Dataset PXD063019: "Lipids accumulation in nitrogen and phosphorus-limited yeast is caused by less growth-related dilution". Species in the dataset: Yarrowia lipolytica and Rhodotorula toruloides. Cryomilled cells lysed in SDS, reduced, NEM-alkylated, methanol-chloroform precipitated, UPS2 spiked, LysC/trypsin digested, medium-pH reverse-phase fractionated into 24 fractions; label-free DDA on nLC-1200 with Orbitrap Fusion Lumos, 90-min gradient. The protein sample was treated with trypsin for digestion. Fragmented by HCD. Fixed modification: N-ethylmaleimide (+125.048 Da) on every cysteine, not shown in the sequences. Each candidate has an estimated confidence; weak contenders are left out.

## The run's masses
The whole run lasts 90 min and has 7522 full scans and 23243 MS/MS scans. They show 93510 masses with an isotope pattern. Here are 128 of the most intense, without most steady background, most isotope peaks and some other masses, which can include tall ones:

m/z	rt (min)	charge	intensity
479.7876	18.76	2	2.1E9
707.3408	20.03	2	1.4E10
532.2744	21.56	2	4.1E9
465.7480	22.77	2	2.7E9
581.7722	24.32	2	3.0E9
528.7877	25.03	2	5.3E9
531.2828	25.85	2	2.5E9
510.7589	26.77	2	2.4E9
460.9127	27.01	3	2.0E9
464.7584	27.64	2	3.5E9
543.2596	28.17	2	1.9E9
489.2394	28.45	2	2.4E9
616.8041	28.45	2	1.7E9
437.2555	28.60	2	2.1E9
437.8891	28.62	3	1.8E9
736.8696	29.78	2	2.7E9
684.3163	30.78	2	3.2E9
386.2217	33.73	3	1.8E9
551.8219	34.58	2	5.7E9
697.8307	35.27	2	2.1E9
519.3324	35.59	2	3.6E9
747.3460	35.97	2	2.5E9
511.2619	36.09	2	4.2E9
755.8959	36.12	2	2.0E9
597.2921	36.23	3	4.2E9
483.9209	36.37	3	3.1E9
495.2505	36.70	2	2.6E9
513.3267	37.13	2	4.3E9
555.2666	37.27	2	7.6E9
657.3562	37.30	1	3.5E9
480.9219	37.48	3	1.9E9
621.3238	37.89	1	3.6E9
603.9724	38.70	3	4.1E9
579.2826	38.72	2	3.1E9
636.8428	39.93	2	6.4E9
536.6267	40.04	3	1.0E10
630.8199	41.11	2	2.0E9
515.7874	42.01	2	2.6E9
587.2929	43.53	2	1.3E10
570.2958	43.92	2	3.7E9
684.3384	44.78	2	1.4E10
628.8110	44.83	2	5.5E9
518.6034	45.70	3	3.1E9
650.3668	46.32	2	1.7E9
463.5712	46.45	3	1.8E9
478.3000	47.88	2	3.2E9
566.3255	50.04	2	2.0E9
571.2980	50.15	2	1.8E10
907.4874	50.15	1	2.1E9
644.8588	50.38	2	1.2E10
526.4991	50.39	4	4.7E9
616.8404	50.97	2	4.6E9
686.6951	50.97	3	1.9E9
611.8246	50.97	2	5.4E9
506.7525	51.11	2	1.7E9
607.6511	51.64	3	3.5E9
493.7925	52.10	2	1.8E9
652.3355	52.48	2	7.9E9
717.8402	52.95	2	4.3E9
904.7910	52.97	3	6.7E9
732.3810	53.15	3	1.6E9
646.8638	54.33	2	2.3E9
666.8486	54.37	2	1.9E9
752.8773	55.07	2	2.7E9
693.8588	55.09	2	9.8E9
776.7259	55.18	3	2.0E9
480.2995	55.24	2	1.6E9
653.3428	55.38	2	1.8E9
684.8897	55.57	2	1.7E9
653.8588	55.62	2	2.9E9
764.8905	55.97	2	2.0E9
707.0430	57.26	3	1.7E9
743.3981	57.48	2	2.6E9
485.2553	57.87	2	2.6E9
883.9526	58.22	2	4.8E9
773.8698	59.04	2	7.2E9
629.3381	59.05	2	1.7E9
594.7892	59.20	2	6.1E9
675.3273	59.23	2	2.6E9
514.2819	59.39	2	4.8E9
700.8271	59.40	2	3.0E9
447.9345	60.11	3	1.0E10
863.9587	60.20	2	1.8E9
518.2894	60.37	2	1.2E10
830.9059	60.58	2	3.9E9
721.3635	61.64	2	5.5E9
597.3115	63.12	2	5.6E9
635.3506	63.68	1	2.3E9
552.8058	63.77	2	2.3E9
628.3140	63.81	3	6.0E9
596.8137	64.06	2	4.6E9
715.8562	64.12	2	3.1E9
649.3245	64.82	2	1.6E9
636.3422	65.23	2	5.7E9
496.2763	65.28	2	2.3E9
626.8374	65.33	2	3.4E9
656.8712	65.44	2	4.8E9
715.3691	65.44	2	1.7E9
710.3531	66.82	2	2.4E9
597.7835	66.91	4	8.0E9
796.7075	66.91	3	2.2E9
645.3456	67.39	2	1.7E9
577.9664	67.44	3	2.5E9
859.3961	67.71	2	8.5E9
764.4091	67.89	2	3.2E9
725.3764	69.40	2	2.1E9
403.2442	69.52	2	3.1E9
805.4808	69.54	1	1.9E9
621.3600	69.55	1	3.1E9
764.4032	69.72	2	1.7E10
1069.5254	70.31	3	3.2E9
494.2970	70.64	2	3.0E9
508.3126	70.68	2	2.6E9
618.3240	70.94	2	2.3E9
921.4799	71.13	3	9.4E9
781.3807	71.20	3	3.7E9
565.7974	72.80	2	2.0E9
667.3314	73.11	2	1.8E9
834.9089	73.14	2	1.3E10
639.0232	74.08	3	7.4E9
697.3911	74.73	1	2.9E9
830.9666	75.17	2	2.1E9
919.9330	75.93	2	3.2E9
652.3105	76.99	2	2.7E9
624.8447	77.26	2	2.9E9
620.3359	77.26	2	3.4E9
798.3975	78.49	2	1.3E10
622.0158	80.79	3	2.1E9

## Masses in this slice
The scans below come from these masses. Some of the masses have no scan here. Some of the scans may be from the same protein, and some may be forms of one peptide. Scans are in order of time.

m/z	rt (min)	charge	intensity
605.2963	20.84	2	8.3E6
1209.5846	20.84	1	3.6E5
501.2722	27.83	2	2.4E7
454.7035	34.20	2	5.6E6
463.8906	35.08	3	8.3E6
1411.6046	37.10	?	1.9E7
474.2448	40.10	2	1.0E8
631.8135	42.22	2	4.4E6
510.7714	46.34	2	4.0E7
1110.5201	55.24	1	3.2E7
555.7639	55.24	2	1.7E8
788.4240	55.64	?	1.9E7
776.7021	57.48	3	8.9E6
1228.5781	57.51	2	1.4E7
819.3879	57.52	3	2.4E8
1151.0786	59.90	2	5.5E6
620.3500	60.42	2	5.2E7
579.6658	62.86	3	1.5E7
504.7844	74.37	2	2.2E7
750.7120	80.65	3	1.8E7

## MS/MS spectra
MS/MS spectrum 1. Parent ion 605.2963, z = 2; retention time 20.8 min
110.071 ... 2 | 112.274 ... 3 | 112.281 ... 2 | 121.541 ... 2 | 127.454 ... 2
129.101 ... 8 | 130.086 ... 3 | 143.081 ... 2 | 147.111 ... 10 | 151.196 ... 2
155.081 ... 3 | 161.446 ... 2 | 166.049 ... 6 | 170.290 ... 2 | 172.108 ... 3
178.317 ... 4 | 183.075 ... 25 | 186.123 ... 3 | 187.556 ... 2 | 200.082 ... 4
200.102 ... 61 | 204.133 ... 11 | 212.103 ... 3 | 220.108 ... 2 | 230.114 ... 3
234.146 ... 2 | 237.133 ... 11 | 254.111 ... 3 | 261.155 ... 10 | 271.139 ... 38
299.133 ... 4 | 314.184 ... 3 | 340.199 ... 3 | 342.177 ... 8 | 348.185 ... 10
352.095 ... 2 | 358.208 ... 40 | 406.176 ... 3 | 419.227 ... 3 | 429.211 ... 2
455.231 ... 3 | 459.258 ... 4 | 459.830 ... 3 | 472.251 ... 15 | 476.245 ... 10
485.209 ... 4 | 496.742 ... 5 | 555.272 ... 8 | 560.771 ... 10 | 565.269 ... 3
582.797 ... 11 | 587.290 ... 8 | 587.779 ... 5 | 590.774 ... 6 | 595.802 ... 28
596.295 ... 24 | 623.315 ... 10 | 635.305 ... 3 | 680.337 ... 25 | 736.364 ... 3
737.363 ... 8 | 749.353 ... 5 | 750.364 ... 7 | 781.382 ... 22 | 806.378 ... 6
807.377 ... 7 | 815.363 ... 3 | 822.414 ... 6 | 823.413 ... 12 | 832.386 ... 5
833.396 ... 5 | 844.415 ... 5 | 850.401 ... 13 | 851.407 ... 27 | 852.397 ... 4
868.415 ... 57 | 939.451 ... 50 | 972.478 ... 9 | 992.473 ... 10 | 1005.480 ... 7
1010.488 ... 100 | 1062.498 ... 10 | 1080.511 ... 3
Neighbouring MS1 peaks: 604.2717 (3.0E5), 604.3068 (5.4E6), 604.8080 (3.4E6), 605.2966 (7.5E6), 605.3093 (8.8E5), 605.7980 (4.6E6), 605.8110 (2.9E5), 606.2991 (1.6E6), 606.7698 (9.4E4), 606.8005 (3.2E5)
Candidate: AQAASTGFGASGGK
Est. probability: 99%
Other possibilities: none
Interpreted peaks: {"y1-H2O": 129.101, "y1-NH3": 130.086, "internal-AA": 143.081, "y1": 147.111, "a2": 172.108, "b2-NH3": 183.075, "y2-H2O": 186.123, "b2": 200.102, "y2": 204.133, "internal-AAS-H2O": 212.103, "internal-AAS": 230.114, "b3-NH3": 254.111, "y3": 261.155, "b3": 271.139, "a4": 314.184, "b4": 342.177, "y4": 348.185, "y5": 419.227, "b5": 429.211, "y6": 476.245, "y12-H2O(2+)": 496.742, "y13-H2O(2+)": 560.771, "parent-H2O(2+)": 596.295, "y7": 623.315, "y8": 680.337, "y9": 781.382, "y10-H2O": 850.401, "y10": 868.415, "y11": 939.451, "y12-H2O": 992.473, "y12": 1010.488}
Probably co-isolated: RSLDYNTPGGK (2+), giving y4 358.208, y5 459.258, b4 472.251, y7 736.364, b6 749.353

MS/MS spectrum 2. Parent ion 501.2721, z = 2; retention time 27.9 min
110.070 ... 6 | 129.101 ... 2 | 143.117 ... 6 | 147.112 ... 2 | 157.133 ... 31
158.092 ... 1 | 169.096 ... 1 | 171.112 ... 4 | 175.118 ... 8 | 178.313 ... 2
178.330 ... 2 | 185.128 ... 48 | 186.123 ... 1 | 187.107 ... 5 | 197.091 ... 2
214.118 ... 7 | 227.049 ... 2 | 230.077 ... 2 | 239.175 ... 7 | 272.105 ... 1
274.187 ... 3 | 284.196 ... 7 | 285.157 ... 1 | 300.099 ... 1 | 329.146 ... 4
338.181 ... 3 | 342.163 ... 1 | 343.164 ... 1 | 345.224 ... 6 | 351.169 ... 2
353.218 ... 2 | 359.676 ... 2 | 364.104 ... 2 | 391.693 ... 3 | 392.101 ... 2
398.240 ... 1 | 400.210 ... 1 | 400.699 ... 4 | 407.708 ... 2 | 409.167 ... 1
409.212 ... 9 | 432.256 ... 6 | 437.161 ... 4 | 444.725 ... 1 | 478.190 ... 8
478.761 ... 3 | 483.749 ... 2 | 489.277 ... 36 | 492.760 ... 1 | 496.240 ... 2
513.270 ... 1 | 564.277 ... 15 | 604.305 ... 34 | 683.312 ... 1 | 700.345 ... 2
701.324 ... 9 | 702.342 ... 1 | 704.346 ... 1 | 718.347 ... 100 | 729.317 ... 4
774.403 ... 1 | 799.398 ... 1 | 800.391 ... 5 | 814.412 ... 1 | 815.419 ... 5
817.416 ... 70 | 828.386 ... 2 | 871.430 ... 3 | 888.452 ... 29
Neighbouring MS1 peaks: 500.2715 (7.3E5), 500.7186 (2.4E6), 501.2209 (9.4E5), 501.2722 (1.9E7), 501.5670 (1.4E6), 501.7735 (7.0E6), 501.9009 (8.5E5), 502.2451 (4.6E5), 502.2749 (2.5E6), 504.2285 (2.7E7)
Candidate: LAVNDGSAVR
Est. probability: 99%
Other possibilities: none
Interpreted peaks: {"internal-AV-CO": 143.117, "a2": 157.133, "y1-NH3": 158.092, "internal-AV": 171.112, "y1": 175.118, "b2": 185.128, "internal-VN-CO": 186.123, "internal-VN": 214.118, "internal-ND": 230.077, "y2": 274.187, "b3": 284.196, "internal-AVN": 285.157, "internal-VND": 329.146, "y3": 345.224, "y7(2+)": 359.676, "b4": 398.240, "y8-H2O(2+)": 400.210, "y8-NH3(2+)": 400.699, "y8(2+)": 409.212, "y4": 432.256, "y9(2+)": 444.725, "y5": 489.277, "parent-NH3(2+)": 492.760, "b5-NH3": 496.240, "b5": 513.270, "y6": 604.305, "y7-NH3": 701.324, "y7": 718.347, "y8-H2O": 799.398, "y8-NH3": 800.391, "y8": 817.416, "y9-NH3": 871.430, "y9": 888.452}

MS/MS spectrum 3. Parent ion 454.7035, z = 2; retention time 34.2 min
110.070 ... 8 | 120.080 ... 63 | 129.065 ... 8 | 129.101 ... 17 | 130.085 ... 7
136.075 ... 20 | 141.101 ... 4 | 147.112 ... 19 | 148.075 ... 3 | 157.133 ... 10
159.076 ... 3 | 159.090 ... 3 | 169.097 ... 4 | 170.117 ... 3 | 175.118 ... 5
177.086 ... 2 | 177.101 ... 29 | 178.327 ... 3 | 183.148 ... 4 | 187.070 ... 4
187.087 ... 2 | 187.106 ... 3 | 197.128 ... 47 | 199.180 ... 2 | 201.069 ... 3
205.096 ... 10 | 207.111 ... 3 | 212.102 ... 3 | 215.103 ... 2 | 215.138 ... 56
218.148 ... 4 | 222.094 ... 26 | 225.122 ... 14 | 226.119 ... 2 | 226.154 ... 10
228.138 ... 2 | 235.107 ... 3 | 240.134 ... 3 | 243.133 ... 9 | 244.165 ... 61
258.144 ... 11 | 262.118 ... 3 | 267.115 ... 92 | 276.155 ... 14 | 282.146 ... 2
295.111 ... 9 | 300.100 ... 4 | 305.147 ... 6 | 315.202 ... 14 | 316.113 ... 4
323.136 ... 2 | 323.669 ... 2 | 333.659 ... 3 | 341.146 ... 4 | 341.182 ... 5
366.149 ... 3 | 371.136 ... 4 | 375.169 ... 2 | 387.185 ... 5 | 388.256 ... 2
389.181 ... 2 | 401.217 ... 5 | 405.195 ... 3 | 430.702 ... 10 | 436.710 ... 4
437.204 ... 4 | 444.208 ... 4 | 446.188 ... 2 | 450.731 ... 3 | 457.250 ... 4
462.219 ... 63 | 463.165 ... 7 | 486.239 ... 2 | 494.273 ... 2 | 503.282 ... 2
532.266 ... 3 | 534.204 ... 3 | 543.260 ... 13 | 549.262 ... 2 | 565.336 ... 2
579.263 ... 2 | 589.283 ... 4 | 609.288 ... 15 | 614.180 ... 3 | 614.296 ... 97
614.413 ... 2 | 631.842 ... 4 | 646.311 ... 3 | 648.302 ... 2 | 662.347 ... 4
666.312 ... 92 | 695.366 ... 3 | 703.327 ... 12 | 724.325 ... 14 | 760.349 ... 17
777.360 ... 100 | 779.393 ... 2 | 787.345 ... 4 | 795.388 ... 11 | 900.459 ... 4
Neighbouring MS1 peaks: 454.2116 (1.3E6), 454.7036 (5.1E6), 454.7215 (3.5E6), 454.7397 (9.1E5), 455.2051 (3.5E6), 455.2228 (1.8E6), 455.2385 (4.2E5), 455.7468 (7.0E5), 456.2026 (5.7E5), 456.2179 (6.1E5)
Candidate: MYACAPK
Est. probability: 99%
Other possibilities: none
Interpreted peaks: {"y1-H2O": 129.101, "y1-NH3": 130.085, "Y immonium": 136.075, "y1": 147.112, "y2-H2O": 226.154, "y2": 244.165, "a2": 267.115, "b2": 295.111, "y3": 315.202, "b3": 366.149, "internal-ACA": 371.136, "y6(2+)": 389.181, "parent-NH3(2+)": 446.188, "internal-YAC": 463.165, "internal-YACA": 534.204, "y4": 543.260, "y5": 614.296, "y6": 777.360}

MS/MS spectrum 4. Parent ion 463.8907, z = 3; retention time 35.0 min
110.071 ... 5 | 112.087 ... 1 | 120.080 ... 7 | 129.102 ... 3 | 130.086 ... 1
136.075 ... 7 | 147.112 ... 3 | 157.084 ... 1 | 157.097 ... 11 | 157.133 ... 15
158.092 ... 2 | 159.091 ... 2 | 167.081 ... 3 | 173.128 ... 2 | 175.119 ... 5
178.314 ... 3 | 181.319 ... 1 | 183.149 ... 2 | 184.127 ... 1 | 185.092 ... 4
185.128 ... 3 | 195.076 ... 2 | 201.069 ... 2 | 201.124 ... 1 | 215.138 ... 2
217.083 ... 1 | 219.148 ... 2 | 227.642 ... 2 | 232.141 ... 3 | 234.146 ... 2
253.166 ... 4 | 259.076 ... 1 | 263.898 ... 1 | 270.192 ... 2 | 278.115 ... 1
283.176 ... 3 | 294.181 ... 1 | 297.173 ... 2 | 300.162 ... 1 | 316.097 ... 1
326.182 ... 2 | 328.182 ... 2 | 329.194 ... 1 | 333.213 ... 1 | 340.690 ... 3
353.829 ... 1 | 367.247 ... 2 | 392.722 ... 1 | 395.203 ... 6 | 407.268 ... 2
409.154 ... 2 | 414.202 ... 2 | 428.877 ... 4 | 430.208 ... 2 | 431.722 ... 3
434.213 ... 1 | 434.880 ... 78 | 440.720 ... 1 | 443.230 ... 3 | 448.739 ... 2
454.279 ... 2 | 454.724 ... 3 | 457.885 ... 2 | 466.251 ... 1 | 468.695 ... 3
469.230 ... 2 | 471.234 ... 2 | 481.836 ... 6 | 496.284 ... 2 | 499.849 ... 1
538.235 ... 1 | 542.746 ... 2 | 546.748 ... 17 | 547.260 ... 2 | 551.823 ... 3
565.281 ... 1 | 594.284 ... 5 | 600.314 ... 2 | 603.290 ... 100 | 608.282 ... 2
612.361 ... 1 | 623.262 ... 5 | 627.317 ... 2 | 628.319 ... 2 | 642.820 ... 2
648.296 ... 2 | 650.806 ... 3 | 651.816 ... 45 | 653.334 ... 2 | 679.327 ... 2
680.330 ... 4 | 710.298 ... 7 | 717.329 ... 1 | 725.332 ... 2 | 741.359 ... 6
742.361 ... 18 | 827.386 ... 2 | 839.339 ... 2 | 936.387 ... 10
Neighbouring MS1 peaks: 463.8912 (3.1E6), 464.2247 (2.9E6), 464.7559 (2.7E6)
Candidate: SPLRPESCYGR
Est. probability: 99%
Other possibilities: none
Interpreted peaks: {"R-NH3 immonium": 112.087, "Y immonium": 136.075, "a2": 157.097, "y1-NH3": 158.092, "b2-H2O": 167.081, "y1": 175.119, "b2": 185.092, "internal-ES": 217.083, "b4(2+)": 227.642, "y2": 232.141, "internal-LR": 270.192, "internal-SC": 316.097, "b6(2+)": 340.690, "internal-PLR": 367.247, "y3": 395.203, "y10(3+)": 434.880, "b4": 454.279, "parent-H2O(3+)": 457.885, "y7(2+)": 468.695, "internal-LRPE": 496.284, "y8-NH3(2+)": 538.235, "y8(2+)": 546.748, "y9-H2O(2+)": 594.284, "y9(2+)": 603.290, "b10(2+)": 608.282, "y4": 623.262, "y10(2+)": 651.816, "y5": 710.298, "y6": 839.339, "y7": 936.387}

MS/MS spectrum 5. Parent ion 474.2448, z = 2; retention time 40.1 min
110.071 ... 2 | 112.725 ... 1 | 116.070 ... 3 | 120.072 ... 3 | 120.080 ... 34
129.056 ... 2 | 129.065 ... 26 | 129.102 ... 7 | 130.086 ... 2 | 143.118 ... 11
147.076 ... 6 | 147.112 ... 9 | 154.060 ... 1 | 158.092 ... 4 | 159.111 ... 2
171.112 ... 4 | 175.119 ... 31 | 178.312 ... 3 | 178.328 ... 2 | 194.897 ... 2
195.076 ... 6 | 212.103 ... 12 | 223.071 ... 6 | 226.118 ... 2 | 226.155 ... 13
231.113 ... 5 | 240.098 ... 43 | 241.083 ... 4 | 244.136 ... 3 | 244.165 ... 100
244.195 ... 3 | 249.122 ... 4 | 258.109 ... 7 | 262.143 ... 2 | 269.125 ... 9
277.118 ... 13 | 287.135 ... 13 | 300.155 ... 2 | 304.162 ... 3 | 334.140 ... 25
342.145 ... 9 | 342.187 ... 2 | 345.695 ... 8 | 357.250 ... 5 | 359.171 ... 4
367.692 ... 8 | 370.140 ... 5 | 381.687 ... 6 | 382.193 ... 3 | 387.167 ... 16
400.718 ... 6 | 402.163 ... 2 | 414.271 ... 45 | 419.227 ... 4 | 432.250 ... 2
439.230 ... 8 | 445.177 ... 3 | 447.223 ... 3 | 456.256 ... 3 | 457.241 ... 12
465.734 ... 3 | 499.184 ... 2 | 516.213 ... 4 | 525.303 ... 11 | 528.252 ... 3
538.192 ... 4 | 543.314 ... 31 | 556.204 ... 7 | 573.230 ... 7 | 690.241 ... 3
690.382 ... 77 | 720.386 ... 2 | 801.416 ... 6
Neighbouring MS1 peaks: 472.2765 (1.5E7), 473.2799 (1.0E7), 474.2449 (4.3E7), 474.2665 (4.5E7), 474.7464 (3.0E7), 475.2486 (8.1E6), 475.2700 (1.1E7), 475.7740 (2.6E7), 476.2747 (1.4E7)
Candidate: EQFEGLPK
Est. probability: 98%
Other possibilities: none
Interpreted peaks: {"F immonium": 120.080, "y1-H2O": 129.102, "y1-NH3": 130.086, "internal-GL-CO": 143.118, "y1": 147.112, "internal-GL": 171.112, "y2-H2O": 226.155, "b2-H2O": 240.098, "b2-NH3": 241.083, "y2": 244.165, "internal-FE-CO": 249.122, "b2": 258.109, "internal-FE": 277.118, "internal-EGL": 300.155, "internal-FEG": 334.140, "y6(2+)": 345.695, "y3": 357.250, "b3-H2O": 387.167, "y7-H2O(2+)": 400.718, "y4": 414.271, "internal-FEGL": 447.223, "parent-NH3(2+)": 465.734, "b4-H2O": 516.213, "y5-H2O": 525.303, "y5": 543.314, "b5-H2O": 573.230, "y6": 690.382, "y7-NH3": 801.416}

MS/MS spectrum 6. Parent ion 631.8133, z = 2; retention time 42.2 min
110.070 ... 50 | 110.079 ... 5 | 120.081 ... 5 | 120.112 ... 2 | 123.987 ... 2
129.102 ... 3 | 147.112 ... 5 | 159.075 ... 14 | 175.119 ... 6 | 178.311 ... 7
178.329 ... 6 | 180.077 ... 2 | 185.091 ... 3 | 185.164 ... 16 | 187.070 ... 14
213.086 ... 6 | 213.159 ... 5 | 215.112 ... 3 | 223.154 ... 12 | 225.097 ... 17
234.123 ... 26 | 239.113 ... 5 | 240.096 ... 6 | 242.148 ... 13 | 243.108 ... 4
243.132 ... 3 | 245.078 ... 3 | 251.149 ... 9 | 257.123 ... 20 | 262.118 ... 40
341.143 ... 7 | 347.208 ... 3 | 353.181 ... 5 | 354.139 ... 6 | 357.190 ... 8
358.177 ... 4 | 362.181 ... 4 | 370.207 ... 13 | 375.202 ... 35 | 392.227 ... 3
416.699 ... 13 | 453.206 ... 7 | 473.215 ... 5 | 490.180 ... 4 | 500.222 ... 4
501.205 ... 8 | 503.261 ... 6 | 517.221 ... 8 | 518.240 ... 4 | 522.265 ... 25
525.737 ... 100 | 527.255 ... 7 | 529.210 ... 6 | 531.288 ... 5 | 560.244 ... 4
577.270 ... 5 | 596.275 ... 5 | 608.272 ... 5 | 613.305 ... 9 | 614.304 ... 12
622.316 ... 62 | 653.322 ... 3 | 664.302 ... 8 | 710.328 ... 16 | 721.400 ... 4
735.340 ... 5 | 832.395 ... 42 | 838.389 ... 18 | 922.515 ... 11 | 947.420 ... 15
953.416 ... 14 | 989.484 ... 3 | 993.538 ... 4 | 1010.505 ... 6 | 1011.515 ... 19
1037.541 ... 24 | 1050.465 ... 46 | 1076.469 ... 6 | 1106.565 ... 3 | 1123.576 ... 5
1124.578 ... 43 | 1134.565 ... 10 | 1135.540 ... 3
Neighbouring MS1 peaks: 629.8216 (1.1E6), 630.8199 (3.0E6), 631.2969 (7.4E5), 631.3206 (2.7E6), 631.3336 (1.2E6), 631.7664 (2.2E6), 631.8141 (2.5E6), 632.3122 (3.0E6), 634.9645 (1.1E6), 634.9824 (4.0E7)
Candidate: VIPDQGMPSYR
Est. probability: 99%
Other possibilities: none
Interpreted peaks: {"y1": 175.119, "a2": 185.164, "b2": 213.159, "internal-PDQ": 341.143, "y9-NH3(2+)": 517.221, "y4": 522.265, "y9(2+)": 525.737, "internal-PDQGM": 529.210, "y6": 710.328, "y7": 838.389, "y8": 953.416, "y9": 1050.465}

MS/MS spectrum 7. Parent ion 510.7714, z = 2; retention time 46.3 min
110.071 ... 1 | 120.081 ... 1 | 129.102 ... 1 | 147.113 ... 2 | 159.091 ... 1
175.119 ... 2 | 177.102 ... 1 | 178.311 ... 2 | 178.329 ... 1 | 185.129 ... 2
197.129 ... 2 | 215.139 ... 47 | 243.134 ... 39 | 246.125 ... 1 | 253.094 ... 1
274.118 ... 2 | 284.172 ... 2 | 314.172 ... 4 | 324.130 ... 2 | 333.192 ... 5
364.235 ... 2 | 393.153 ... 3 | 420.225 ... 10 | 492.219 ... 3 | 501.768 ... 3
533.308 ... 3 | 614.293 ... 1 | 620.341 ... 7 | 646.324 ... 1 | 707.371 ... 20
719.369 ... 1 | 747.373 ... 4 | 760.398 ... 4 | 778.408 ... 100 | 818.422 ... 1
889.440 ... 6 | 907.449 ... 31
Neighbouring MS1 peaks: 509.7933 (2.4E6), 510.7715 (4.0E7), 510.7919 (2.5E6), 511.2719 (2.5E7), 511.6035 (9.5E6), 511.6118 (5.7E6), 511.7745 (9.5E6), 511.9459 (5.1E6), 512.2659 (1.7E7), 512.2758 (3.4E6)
Candidate: LEASSISWK
Est. probability: 99%
Other possibilities: none
Interpreted peaks: {"y1-H2O": 129.102, "y1": 147.113, "W immonium": 159.091, "a2": 215.139, "b2": 243.134, "internal-SW-CO": 246.125, "internal-SW": 274.118, "b3": 314.172, "y2": 333.192, "y3": 420.225, "parent-H2O(2+)": 501.768, "y4": 533.308, "y5": 620.341, "y6": 707.371, "y7-H2O": 760.398, "y7": 778.408, "y8-H2O": 889.440, "y8": 907.449}

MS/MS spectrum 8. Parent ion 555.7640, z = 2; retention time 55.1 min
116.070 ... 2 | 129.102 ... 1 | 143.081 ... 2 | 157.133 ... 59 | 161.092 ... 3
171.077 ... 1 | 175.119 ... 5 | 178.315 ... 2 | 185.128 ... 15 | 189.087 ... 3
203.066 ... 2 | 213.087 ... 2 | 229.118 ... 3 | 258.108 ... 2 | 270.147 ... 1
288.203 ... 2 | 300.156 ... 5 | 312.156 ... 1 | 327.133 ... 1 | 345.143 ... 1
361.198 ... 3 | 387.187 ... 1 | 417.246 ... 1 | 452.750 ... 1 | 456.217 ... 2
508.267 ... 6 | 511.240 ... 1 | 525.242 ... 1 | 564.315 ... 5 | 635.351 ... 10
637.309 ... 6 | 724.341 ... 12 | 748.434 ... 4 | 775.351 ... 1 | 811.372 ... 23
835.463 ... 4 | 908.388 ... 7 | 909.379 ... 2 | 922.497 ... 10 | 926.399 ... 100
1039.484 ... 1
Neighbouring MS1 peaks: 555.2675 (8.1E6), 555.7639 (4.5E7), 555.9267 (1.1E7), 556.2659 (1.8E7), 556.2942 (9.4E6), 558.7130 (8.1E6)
Candidate: AIDSSEFWR
Est. probability: 99%
Other possibilities: none
Interpreted peaks: {"a2": 157.133, "y1": 175.119, "b2": 185.128, "internal-DS": 203.066, "internal-ID": 229.118, "b3": 300.156, "y2": 361.198, "b4": 387.187, "y3": 508.267, "y8-H2O(2+)": 511.240, "y4": 637.309, "y5": 724.341, "y6": 811.372, "y7-H2O": 908.388, "y7-NH3": 909.379, "y7": 926.399, "y8": 1039.484}
Probably co-isolated: STSSLAFEIR (2+), giving b2 189.087, y2 288.203, y3 417.246, y4 564.315, y5 635.351, y6 748.434, y7 835.463, y8 922.497

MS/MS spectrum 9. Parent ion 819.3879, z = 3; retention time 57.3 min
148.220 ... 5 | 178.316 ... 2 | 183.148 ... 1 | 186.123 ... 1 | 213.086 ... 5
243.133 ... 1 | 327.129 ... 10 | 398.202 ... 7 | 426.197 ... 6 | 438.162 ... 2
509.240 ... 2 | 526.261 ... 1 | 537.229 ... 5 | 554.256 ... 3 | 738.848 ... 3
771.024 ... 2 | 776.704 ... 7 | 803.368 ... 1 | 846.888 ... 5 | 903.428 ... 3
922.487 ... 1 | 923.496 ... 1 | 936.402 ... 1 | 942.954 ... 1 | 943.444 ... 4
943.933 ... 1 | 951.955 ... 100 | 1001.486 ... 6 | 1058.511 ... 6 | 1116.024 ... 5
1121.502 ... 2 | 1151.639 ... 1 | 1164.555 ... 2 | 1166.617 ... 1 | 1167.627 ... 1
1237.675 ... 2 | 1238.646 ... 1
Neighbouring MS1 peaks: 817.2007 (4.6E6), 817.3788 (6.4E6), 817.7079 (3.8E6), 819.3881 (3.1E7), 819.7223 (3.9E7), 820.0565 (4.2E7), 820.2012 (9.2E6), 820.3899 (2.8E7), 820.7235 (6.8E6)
Candidate: GAPDNVPISESSPLRPESCYGR
Est. probability: 90%
Other possibilities: none
Interpreted peaks: {"internal-PD": 213.086, "internal-PDN": 327.129, "internal-PDNV": 426.197, "b5-NH3": 438.162, "a6": 526.261, "b6-NH3": 537.229, "b6": 554.256, "y12(2+)": 738.848, "y20(3+)": 776.704, "y13(2+)": 803.368, "y14(2+)": 846.888, "y15(2+)": 903.428, "y16-H2O(2+)": 942.954, "y16-NH3(2+)": 943.444, "y16(2+)": 951.955, "y17(2+)": 1001.486, "y18(2+)": 1058.511, "y19(2+)": 1116.024, "y20(2+)": 1164.555}

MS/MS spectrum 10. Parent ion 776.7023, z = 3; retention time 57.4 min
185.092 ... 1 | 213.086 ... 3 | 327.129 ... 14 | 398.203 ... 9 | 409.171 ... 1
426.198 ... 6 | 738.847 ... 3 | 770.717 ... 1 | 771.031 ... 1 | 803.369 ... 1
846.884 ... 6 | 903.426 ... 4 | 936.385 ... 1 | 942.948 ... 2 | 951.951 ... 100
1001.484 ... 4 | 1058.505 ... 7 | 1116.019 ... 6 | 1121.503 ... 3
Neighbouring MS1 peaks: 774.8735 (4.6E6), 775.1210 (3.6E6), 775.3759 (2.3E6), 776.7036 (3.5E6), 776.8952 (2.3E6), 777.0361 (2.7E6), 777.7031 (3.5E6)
Relative to scan 9, this peptide measures about 128.06 Da lighter. Shared peaks include that scan's y12(2+), y13(2+), y14(2+), y15(2+), y16(2+), y17(2+), y18(2+) and y19(2+). Moved by the same mass: that scan's b6 to 426.198 (b4 here).
Candidate: PDNVPISESSPLRPESCYGR
Est. probability: 90%
Other possibilities: none
Interpreted peaks: {"a2": 185.092, "b2": 213.086, "b3": 327.129, "a4": 398.203, "b4-NH3": 409.171, "b4": 426.198, "y12(2+)": 738.847, "parent-NH3(3+)": 771.031, "y13(2+)": 803.369, "y14(2+)": 846.884, "y15(2+)": 903.426, "y7": 936.385, "y16-H2O(2+)": 942.948, "y16(2+)": 951.951, "y17(2+)": 1001.484, "y18(2+)": 1058.505, "y19(2+)": 1116.019}

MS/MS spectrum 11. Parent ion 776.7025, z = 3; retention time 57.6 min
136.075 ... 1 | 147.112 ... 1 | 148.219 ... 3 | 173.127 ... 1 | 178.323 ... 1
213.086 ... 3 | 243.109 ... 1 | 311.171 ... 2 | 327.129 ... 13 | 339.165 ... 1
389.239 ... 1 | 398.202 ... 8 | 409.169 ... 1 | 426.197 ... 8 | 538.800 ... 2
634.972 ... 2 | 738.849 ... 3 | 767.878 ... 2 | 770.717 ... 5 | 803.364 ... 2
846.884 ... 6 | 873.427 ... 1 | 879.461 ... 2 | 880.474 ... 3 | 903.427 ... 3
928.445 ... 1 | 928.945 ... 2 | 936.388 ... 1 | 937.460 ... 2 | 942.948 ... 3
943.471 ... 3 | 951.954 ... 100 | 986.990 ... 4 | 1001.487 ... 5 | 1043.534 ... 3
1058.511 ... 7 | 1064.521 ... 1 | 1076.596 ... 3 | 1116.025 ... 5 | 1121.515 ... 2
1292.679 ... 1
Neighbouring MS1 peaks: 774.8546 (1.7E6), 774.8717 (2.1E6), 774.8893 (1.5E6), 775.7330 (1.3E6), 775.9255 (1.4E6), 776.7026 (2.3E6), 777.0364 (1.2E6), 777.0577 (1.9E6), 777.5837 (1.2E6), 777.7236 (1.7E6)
The same precursor as scan 10 and at about the same time. Recurring here: scan 10's y12(2+), y13(2+), y14(2+), y15(2+), y16(2+), y17(2+), y18(2+) and y19(2+).
Candidate: PDNVPISESSPLRPESCYGR
Est. probability: 90%
Other possibilities: none
Interpreted peaks: {"Y immonium": 136.075, "b2": 213.086, "internal-NVP": 311.171, "b3": 327.129, "a4": 398.202, "b4-NH3": 409.169, "b4": 426.197, "y12(2+)": 738.849, "y13(2+)": 803.364, "y14(2+)": 846.884, "y15(2+)": 903.427, "y7": 936.388, "y16-H2O(2+)": 942.948, "y16(2+)": 951.954, "y17(2+)": 1001.487, "y18(2+)": 1058.511, "y19(2+)": 1116.025}

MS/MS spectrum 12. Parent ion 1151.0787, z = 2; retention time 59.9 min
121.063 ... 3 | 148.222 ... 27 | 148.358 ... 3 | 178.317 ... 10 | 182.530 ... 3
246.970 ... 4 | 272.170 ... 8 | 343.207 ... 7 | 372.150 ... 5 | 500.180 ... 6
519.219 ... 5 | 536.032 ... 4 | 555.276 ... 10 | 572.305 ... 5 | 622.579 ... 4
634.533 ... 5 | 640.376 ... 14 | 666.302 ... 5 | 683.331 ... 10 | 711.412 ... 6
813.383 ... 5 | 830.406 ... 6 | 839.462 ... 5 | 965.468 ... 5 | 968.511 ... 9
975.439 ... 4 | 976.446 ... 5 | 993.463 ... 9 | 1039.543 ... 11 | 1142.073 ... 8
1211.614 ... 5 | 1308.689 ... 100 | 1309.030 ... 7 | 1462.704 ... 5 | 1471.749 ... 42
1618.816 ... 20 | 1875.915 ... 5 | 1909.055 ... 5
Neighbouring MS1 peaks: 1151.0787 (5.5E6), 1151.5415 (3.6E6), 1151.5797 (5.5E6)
Candidate: PLTNEQFYPTAAEQAPTVAPR
Est. probability: 99%
Other possibilities: none
Interpreted peaks: {"y2": 272.170, "y3": 343.207, "internal-NEQ": 372.150, "internal-NEQF": 519.219, "b5": 555.276, "y6": 640.376, "b6-NH3": 666.302, "b6": 683.331, "y7": 711.412, "b7": 830.406, "y8": 839.462, "a8": 965.468, "y9": 968.511, "b8-NH3": 976.446, "b8": 993.463, "y10": 1039.543, "parent-H2O(2+)": 1142.073, "y13": 1308.689, "y14": 1471.749, "y15": 1618.816, "y17": 1875.915}

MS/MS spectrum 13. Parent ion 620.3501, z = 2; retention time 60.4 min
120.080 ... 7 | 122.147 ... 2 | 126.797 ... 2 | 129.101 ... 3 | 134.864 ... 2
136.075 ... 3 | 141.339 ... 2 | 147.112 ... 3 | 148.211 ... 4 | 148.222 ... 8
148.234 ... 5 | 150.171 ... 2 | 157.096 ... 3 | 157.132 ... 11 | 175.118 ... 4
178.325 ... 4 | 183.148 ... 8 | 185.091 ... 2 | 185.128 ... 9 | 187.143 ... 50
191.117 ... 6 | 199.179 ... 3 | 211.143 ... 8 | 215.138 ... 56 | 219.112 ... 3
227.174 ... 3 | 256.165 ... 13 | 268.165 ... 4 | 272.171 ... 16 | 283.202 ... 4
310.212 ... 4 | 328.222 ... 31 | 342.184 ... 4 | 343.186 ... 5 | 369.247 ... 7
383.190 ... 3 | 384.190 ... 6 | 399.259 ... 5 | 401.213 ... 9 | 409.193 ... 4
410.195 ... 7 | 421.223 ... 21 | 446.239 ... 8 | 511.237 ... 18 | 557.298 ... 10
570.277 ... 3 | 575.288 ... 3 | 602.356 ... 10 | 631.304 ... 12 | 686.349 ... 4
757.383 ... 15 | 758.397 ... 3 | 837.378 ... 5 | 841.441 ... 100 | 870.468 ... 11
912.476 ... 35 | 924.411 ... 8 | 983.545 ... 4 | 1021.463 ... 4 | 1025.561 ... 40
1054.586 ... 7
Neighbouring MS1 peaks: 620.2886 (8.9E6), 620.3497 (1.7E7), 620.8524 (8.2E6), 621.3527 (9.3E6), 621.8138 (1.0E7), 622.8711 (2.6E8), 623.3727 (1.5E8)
Candidate: TLLAPLTEEPR
Est. probability: 99%
Other possibilities: none
Interpreted peaks: {"y1": 175.118, "internal-PL-CO": 183.148, "a2": 187.143, "internal-LL-CO": 199.179, "internal-PL": 211.143, "b2": 215.138, "internal-LL": 227.174, "y2": 272.171, "b3-H2O": 310.212, "b3": 328.222, "y3-NH3": 384.190, "b4": 399.259, "y3": 401.213, "y7(2+)": 421.223, "internal-PLTEE": 570.277, "y5": 631.304, "y7": 841.441, "y8": 912.476, "y9": 1025.561}
Probably co-isolated: AIALIAEGVPER (2+), giving b2 185.128, b3 256.165, b4 369.247, y6 686.349, y7 757.383, y8 870.468, y9 983.545, y10 1054.586

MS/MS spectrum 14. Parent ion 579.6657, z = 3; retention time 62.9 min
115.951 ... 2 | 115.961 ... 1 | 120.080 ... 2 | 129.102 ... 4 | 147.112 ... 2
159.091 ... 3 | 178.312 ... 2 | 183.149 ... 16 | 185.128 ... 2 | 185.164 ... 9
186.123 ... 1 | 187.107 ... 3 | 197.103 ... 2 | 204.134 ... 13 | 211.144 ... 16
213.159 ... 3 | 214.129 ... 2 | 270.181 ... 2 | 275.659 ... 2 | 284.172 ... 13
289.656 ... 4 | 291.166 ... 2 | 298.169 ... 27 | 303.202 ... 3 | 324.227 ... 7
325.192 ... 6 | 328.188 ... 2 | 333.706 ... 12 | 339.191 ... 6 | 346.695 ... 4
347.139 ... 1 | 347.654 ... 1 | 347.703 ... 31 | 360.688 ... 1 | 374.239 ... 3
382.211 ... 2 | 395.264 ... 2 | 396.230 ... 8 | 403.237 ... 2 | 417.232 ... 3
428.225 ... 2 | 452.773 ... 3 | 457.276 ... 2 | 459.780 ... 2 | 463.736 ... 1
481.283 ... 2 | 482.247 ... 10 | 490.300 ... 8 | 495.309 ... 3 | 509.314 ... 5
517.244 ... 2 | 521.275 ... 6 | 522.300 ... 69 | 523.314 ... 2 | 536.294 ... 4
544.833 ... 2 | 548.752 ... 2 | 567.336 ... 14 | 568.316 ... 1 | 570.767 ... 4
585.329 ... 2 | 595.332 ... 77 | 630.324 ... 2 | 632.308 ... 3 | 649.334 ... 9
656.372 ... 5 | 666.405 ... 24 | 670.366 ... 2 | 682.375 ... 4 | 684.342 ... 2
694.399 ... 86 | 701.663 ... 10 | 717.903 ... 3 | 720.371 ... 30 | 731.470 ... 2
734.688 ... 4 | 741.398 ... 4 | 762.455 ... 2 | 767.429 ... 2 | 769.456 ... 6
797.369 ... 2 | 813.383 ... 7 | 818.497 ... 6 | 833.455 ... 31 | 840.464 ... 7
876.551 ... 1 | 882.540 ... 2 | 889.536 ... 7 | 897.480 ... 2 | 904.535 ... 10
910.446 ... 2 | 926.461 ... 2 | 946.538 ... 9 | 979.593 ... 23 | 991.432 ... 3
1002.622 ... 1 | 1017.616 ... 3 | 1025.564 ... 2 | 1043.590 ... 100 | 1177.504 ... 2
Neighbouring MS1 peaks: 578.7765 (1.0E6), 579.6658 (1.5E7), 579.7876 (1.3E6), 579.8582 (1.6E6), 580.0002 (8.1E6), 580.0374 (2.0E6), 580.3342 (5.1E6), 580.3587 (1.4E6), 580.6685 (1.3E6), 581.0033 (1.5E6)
Candidate: GRPGNLVPLLAQM[Oxidation]AVGK
Est. probability: 99%
Other possibilities: none
Interpreted peaks: {"y1-H2O": 129.102, "y1": 147.112, "internal-PL-CO": 183.149, "internal-LA": 185.128, "internal-LV-CO": 185.164, "y2-H2O": 186.123, "y2-NH3": 187.107, "b2-NH3": 197.103, "y2": 204.134, "internal-PL": 211.144, "internal-LV": 213.159, "b2": 214.129, "b6-NH3(2+)": 289.656, "b6(2+)": 298.169, "y3": 303.202, "internal-PLL": 324.227, "b7-NH3(2+)": 339.191, "internal-AQM[Oxidation]": 347.139, "b7(2+)": 347.703, "y7(2+)": 360.688, "y4": 374.239, "internal-PGNL": 382.211, "internal-PLLA": 395.264, "b8(2+)": 396.230, "y8(2+)": 417.232, "b9(2+)": 452.773, "y5-CH4SO": 457.276, "b5": 482.247, "y10-CH4SO(2+)": 490.300, "b10(2+)": 509.314, "y5": 521.275, "y10(2+)": 522.300, "b11(2+)": 544.833, "a6": 567.336, "b6": 595.332, "y6-NH3": 632.308, "y6": 649.334, "y7-CH4SO": 656.372, "a7": 666.405, "b13(2+)": 682.375, "b7": 694.399, "b14(2+)": 717.903, "y7": 720.371, "b15(2+)": 767.429, "y8-CH4SO": 769.456, "y8": 833.455, "y9-CH4SO": 882.540, "b9": 904.535, "y9": 946.538, "y10-CH4SO": 979.593, "b10": 1017.616, "y10": 1043.590}

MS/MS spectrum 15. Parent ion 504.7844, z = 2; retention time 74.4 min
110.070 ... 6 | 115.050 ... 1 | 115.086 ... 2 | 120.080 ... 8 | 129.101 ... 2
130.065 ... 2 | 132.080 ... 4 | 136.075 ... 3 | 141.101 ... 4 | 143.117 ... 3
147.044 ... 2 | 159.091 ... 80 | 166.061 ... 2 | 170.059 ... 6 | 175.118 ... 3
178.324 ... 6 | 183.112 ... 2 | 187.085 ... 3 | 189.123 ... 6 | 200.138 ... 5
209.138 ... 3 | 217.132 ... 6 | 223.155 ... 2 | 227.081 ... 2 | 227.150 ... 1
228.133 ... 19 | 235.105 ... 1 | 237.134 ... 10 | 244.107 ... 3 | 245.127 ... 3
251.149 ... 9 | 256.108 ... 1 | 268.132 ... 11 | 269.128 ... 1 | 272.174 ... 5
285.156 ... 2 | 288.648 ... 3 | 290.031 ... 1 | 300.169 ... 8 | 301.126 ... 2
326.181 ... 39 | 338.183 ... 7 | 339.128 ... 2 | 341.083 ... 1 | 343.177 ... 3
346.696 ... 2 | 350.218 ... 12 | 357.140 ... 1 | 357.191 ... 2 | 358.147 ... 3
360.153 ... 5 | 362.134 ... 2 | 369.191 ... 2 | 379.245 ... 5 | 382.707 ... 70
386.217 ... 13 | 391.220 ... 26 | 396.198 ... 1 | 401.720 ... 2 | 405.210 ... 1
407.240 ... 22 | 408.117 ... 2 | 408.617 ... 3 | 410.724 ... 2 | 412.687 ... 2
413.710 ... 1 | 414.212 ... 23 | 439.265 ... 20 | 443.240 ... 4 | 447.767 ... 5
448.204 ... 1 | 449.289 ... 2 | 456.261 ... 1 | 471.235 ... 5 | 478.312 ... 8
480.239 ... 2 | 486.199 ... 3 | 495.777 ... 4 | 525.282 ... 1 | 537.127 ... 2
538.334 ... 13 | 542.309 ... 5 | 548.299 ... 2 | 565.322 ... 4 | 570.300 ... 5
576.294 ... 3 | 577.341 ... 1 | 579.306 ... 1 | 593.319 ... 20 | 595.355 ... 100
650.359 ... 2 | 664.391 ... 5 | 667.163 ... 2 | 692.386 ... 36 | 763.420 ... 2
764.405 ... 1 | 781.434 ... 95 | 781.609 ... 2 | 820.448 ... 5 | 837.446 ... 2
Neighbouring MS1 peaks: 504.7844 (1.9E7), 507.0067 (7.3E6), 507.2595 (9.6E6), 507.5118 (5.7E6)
Candidate: GGIWGVIHVA
Est. probability: 99%
Other possibilities: none
Interpreted peaks: {"H immonium": 110.070, "b2": 115.050, "W immonium": 159.091, "y2": 189.123, "a3": 200.138, "internal-HV-CO": 209.138, "internal-IH-CO": 223.155, "b3": 228.133, "internal-HV": 237.134, "internal-WG": 244.107, "internal-IH": 251.149, "internal-IW-CO": 272.174, "internal-IW": 300.169, "y3": 326.181, "internal-WGV": 343.177, "internal-VIH": 350.218, "internal-GIW": 357.191, "a4": 386.217, "y7(2+)": 391.220, "b4-H2O": 396.198, "b8-H2O(2+)": 401.720, "internal-GVIH": 407.240, "b8(2+)": 410.724, "b4": 414.212, "y4": 439.265, "a5": 443.240, "y8(2+)": 447.767, "internal-VIHV": 449.289, "internal-IWGV": 456.261, "b5": 471.235, "parent-H2O(2+)": 495.777, "y5": 538.334, "a6": 542.309, "b6": 570.300, "y6": 595.355, "y7": 781.434, "b8": 820.448}

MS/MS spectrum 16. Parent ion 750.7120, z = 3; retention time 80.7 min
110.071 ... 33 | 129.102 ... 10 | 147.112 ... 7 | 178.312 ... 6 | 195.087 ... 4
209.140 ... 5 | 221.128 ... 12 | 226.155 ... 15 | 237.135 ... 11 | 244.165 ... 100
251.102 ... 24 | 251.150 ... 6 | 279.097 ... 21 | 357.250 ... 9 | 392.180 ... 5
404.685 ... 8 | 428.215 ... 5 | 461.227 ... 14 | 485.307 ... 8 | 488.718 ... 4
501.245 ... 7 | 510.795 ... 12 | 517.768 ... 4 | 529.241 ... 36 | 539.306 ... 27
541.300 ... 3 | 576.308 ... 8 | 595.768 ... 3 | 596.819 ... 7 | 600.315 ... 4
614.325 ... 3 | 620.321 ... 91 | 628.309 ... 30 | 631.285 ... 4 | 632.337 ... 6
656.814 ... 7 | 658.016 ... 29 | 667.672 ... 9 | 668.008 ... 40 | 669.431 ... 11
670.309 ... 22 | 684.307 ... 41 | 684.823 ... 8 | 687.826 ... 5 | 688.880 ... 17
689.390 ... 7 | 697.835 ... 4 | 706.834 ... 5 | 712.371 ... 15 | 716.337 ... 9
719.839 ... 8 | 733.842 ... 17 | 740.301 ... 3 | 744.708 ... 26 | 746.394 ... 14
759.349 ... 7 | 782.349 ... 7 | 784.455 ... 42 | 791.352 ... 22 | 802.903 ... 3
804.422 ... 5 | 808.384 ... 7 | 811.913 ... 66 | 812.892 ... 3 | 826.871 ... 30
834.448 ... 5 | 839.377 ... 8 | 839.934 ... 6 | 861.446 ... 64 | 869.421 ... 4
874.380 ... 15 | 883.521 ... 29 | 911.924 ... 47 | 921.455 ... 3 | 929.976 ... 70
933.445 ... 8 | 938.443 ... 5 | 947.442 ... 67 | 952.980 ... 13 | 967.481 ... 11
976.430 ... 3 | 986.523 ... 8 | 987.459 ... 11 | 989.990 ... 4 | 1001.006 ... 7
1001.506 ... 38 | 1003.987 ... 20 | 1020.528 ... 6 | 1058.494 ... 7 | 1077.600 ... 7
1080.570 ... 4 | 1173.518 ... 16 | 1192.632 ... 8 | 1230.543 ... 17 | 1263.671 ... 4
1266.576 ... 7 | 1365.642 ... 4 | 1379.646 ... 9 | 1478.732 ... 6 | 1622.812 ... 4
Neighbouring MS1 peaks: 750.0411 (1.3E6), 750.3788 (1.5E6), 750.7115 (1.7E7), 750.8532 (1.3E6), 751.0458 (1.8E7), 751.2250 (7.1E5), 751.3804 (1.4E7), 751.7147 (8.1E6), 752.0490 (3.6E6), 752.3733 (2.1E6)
Candidate: DYIHVMDLADGHVDALGALPK
Est. probability: 99%
Other possibilities: none
Interpreted peaks: {"H immonium": 110.071, "y1-H2O": 129.102, "y1": 147.112, "internal-GH": 195.087, "internal-HV-CO": 209.140, "y2-H2O": 226.155, "internal-HV": 237.135, "y2": 244.165, "a2": 251.102, "internal-IH": 251.150, "b2": 279.097, "y3": 357.250, "b3": 392.180, "y5": 485.307, "a4": 501.245, "y10(2+)": 510.795, "b4": 529.241, "y11(2+)": 539.306, "y12(2+)": 596.819, "a5": 600.315, "y18(3+)": 620.321, "b5": 628.309, "y13(2+)": 632.337, "y19(3+)": 658.016, "y7": 669.431, "b12(2+)": 684.307, "y14(2+)": 688.880, "y20(3+)": 712.371, "b13(2+)": 733.842, "parent-H2O(3+)": 744.708, "y15(2+)": 746.394, "b6": 759.349, "b14-H2O(2+)": 782.349, "y8": 784.455, "b14(2+)": 791.352, "y16-H2O(2+)": 802.903, "y16(2+)": 811.913, "b15(2+)": 826.871, "y17(2+)": 861.446, "b7": 874.380, "y9": 883.521, "b17(2+)": 911.924, "y18-NH3(2+)": 921.455, "y18(2+)": 929.976, "b18-H2O(2+)": 938.443, "b18(2+)": 947.442, "y19(2+)": 986.523, "b8": 987.459, "b19(2+)": 1003.987, "b9": 1058.494, "y11": 1077.600, "b10": 1173.518, "y12": 1192.632, "b11": 1230.543, "y13": 1263.671, "y16": 1622.812}

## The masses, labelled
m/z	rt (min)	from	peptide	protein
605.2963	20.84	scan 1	AQAASTGFGASGGK	UDP-glucose 4-epimerase (A0A0K3C7N3)
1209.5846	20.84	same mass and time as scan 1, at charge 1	AQAASTGFGASGGK	UDP-glucose 4-epimerase (A0A0K3C7N3)
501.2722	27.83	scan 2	LAVNDGSAVR	Dynein heavy chain, cytoplasmic (A0A061AHT9)
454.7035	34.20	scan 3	MYACAPK	BY PROTMAP: gi|342321440|gb|EGU13374.1| ADP-ribose pyrophosphatase [Rhodotorula glutinis ATCC 204091] (A0A0K3C7C1)
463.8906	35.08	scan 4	SPLRPESCYGR	UDP-glucose 4-epimerase (A0A0K3C7N3)
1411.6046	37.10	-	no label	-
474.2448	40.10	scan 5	EQFEGLPK	Uncharacterized protein (A0A0K3CIR1)
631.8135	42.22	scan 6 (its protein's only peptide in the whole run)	VIPDQGMPSYR	BY PROTMAP: gi|472586413|gb|EMS23941.1| DnaJ family protein [Rhodosporidium toruloides NP11] gi|647397499|emb|CDR40547.1| RHTO0S05e04764g1_1 [Rhodosporidium toruloides] (A0A0K3CG62) (rests on one peptide)
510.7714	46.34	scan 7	LEASSISWK	Dynein heavy chain, cytoplasmic (A0A061AHT9)
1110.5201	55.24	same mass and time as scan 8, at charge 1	AIDSSEFWR	Uncharacterized protein (A0A0K3CIR1)
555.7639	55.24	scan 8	AIDSSEFWR	Uncharacterized protein (A0A0K3CIR1)
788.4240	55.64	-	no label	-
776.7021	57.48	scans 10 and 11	PDNVPISESSPLRPESCYGR	UDP-glucose 4-epimerase (A0A0K3C7N3)
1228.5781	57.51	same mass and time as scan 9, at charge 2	GAPDNVPISESSPLRPESCYGR	UDP-glucose 4-epimerase (A0A0K3C7N3)
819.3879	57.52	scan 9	GAPDNVPISESSPLRPESCYGR	UDP-glucose 4-epimerase (A0A0K3C7N3)
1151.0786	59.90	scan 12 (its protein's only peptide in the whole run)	PLTNEQFYPTAAEQAPTVAPR	Uncharacterized protein (A0A2T0A763) (rests on one peptide)
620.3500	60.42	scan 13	TLLAPLTEEPR	BY PROTMAP: gi|342321440|gb|EGU13374.1| ADP-ribose pyrophosphatase [Rhodotorula glutinis ATCC 204091] (A0A0K3C7C1)
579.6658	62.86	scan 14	GRPGNLVPLLAQM[Oxidation]AVGK	UDP-glucose 4-epimerase (A0A0K3C7N3)
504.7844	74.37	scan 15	GGIWGVIHVA	UDP-glucose 4-epimerase (A0A0K3C7N3)
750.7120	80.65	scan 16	DYIHVMDLADGHVDALGALPK	UDP-glucose 4-epimerase (A0A0K3C7N3)

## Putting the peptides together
- Scans 1, 4, 9, 10, 11, 14, 15 and 16: 7 peptides of UDP-glucose 4-epimerase (FGENESH: predicted gene_1.533, A0A0K3C7N3). These scans cover residues 96-105, 153-174, 218-234, 256-276 and 282-295 of its 380 residues.
- Scans 2 and 7: 2 peptides of Dynein heavy chain, cytoplasmic (RHTO0S_02e10990g, A0A061AHT9). These scans cover residues 4582-4600 of its 4657 residues.
- Scans 3 and 13: 2 peptides of BY PROTMAP: gi|342321440|gb|EGU13374.1| ADP-ribose pyrophosphatase [Rhodotorula glutinis ATCC 204091] (FGENESH: predicted gene_2.629, A0A0K3C7C1). These scans cover residues 58-64 and 110-120 of its 781 residues.
- Scans 5 and 8: 2 peptides of Uncharacterized protein (FGENESH: predicted gene_10.252, A0A0K3CIR1). These scans cover residues 88-95 and 321-329 of its 345 residues.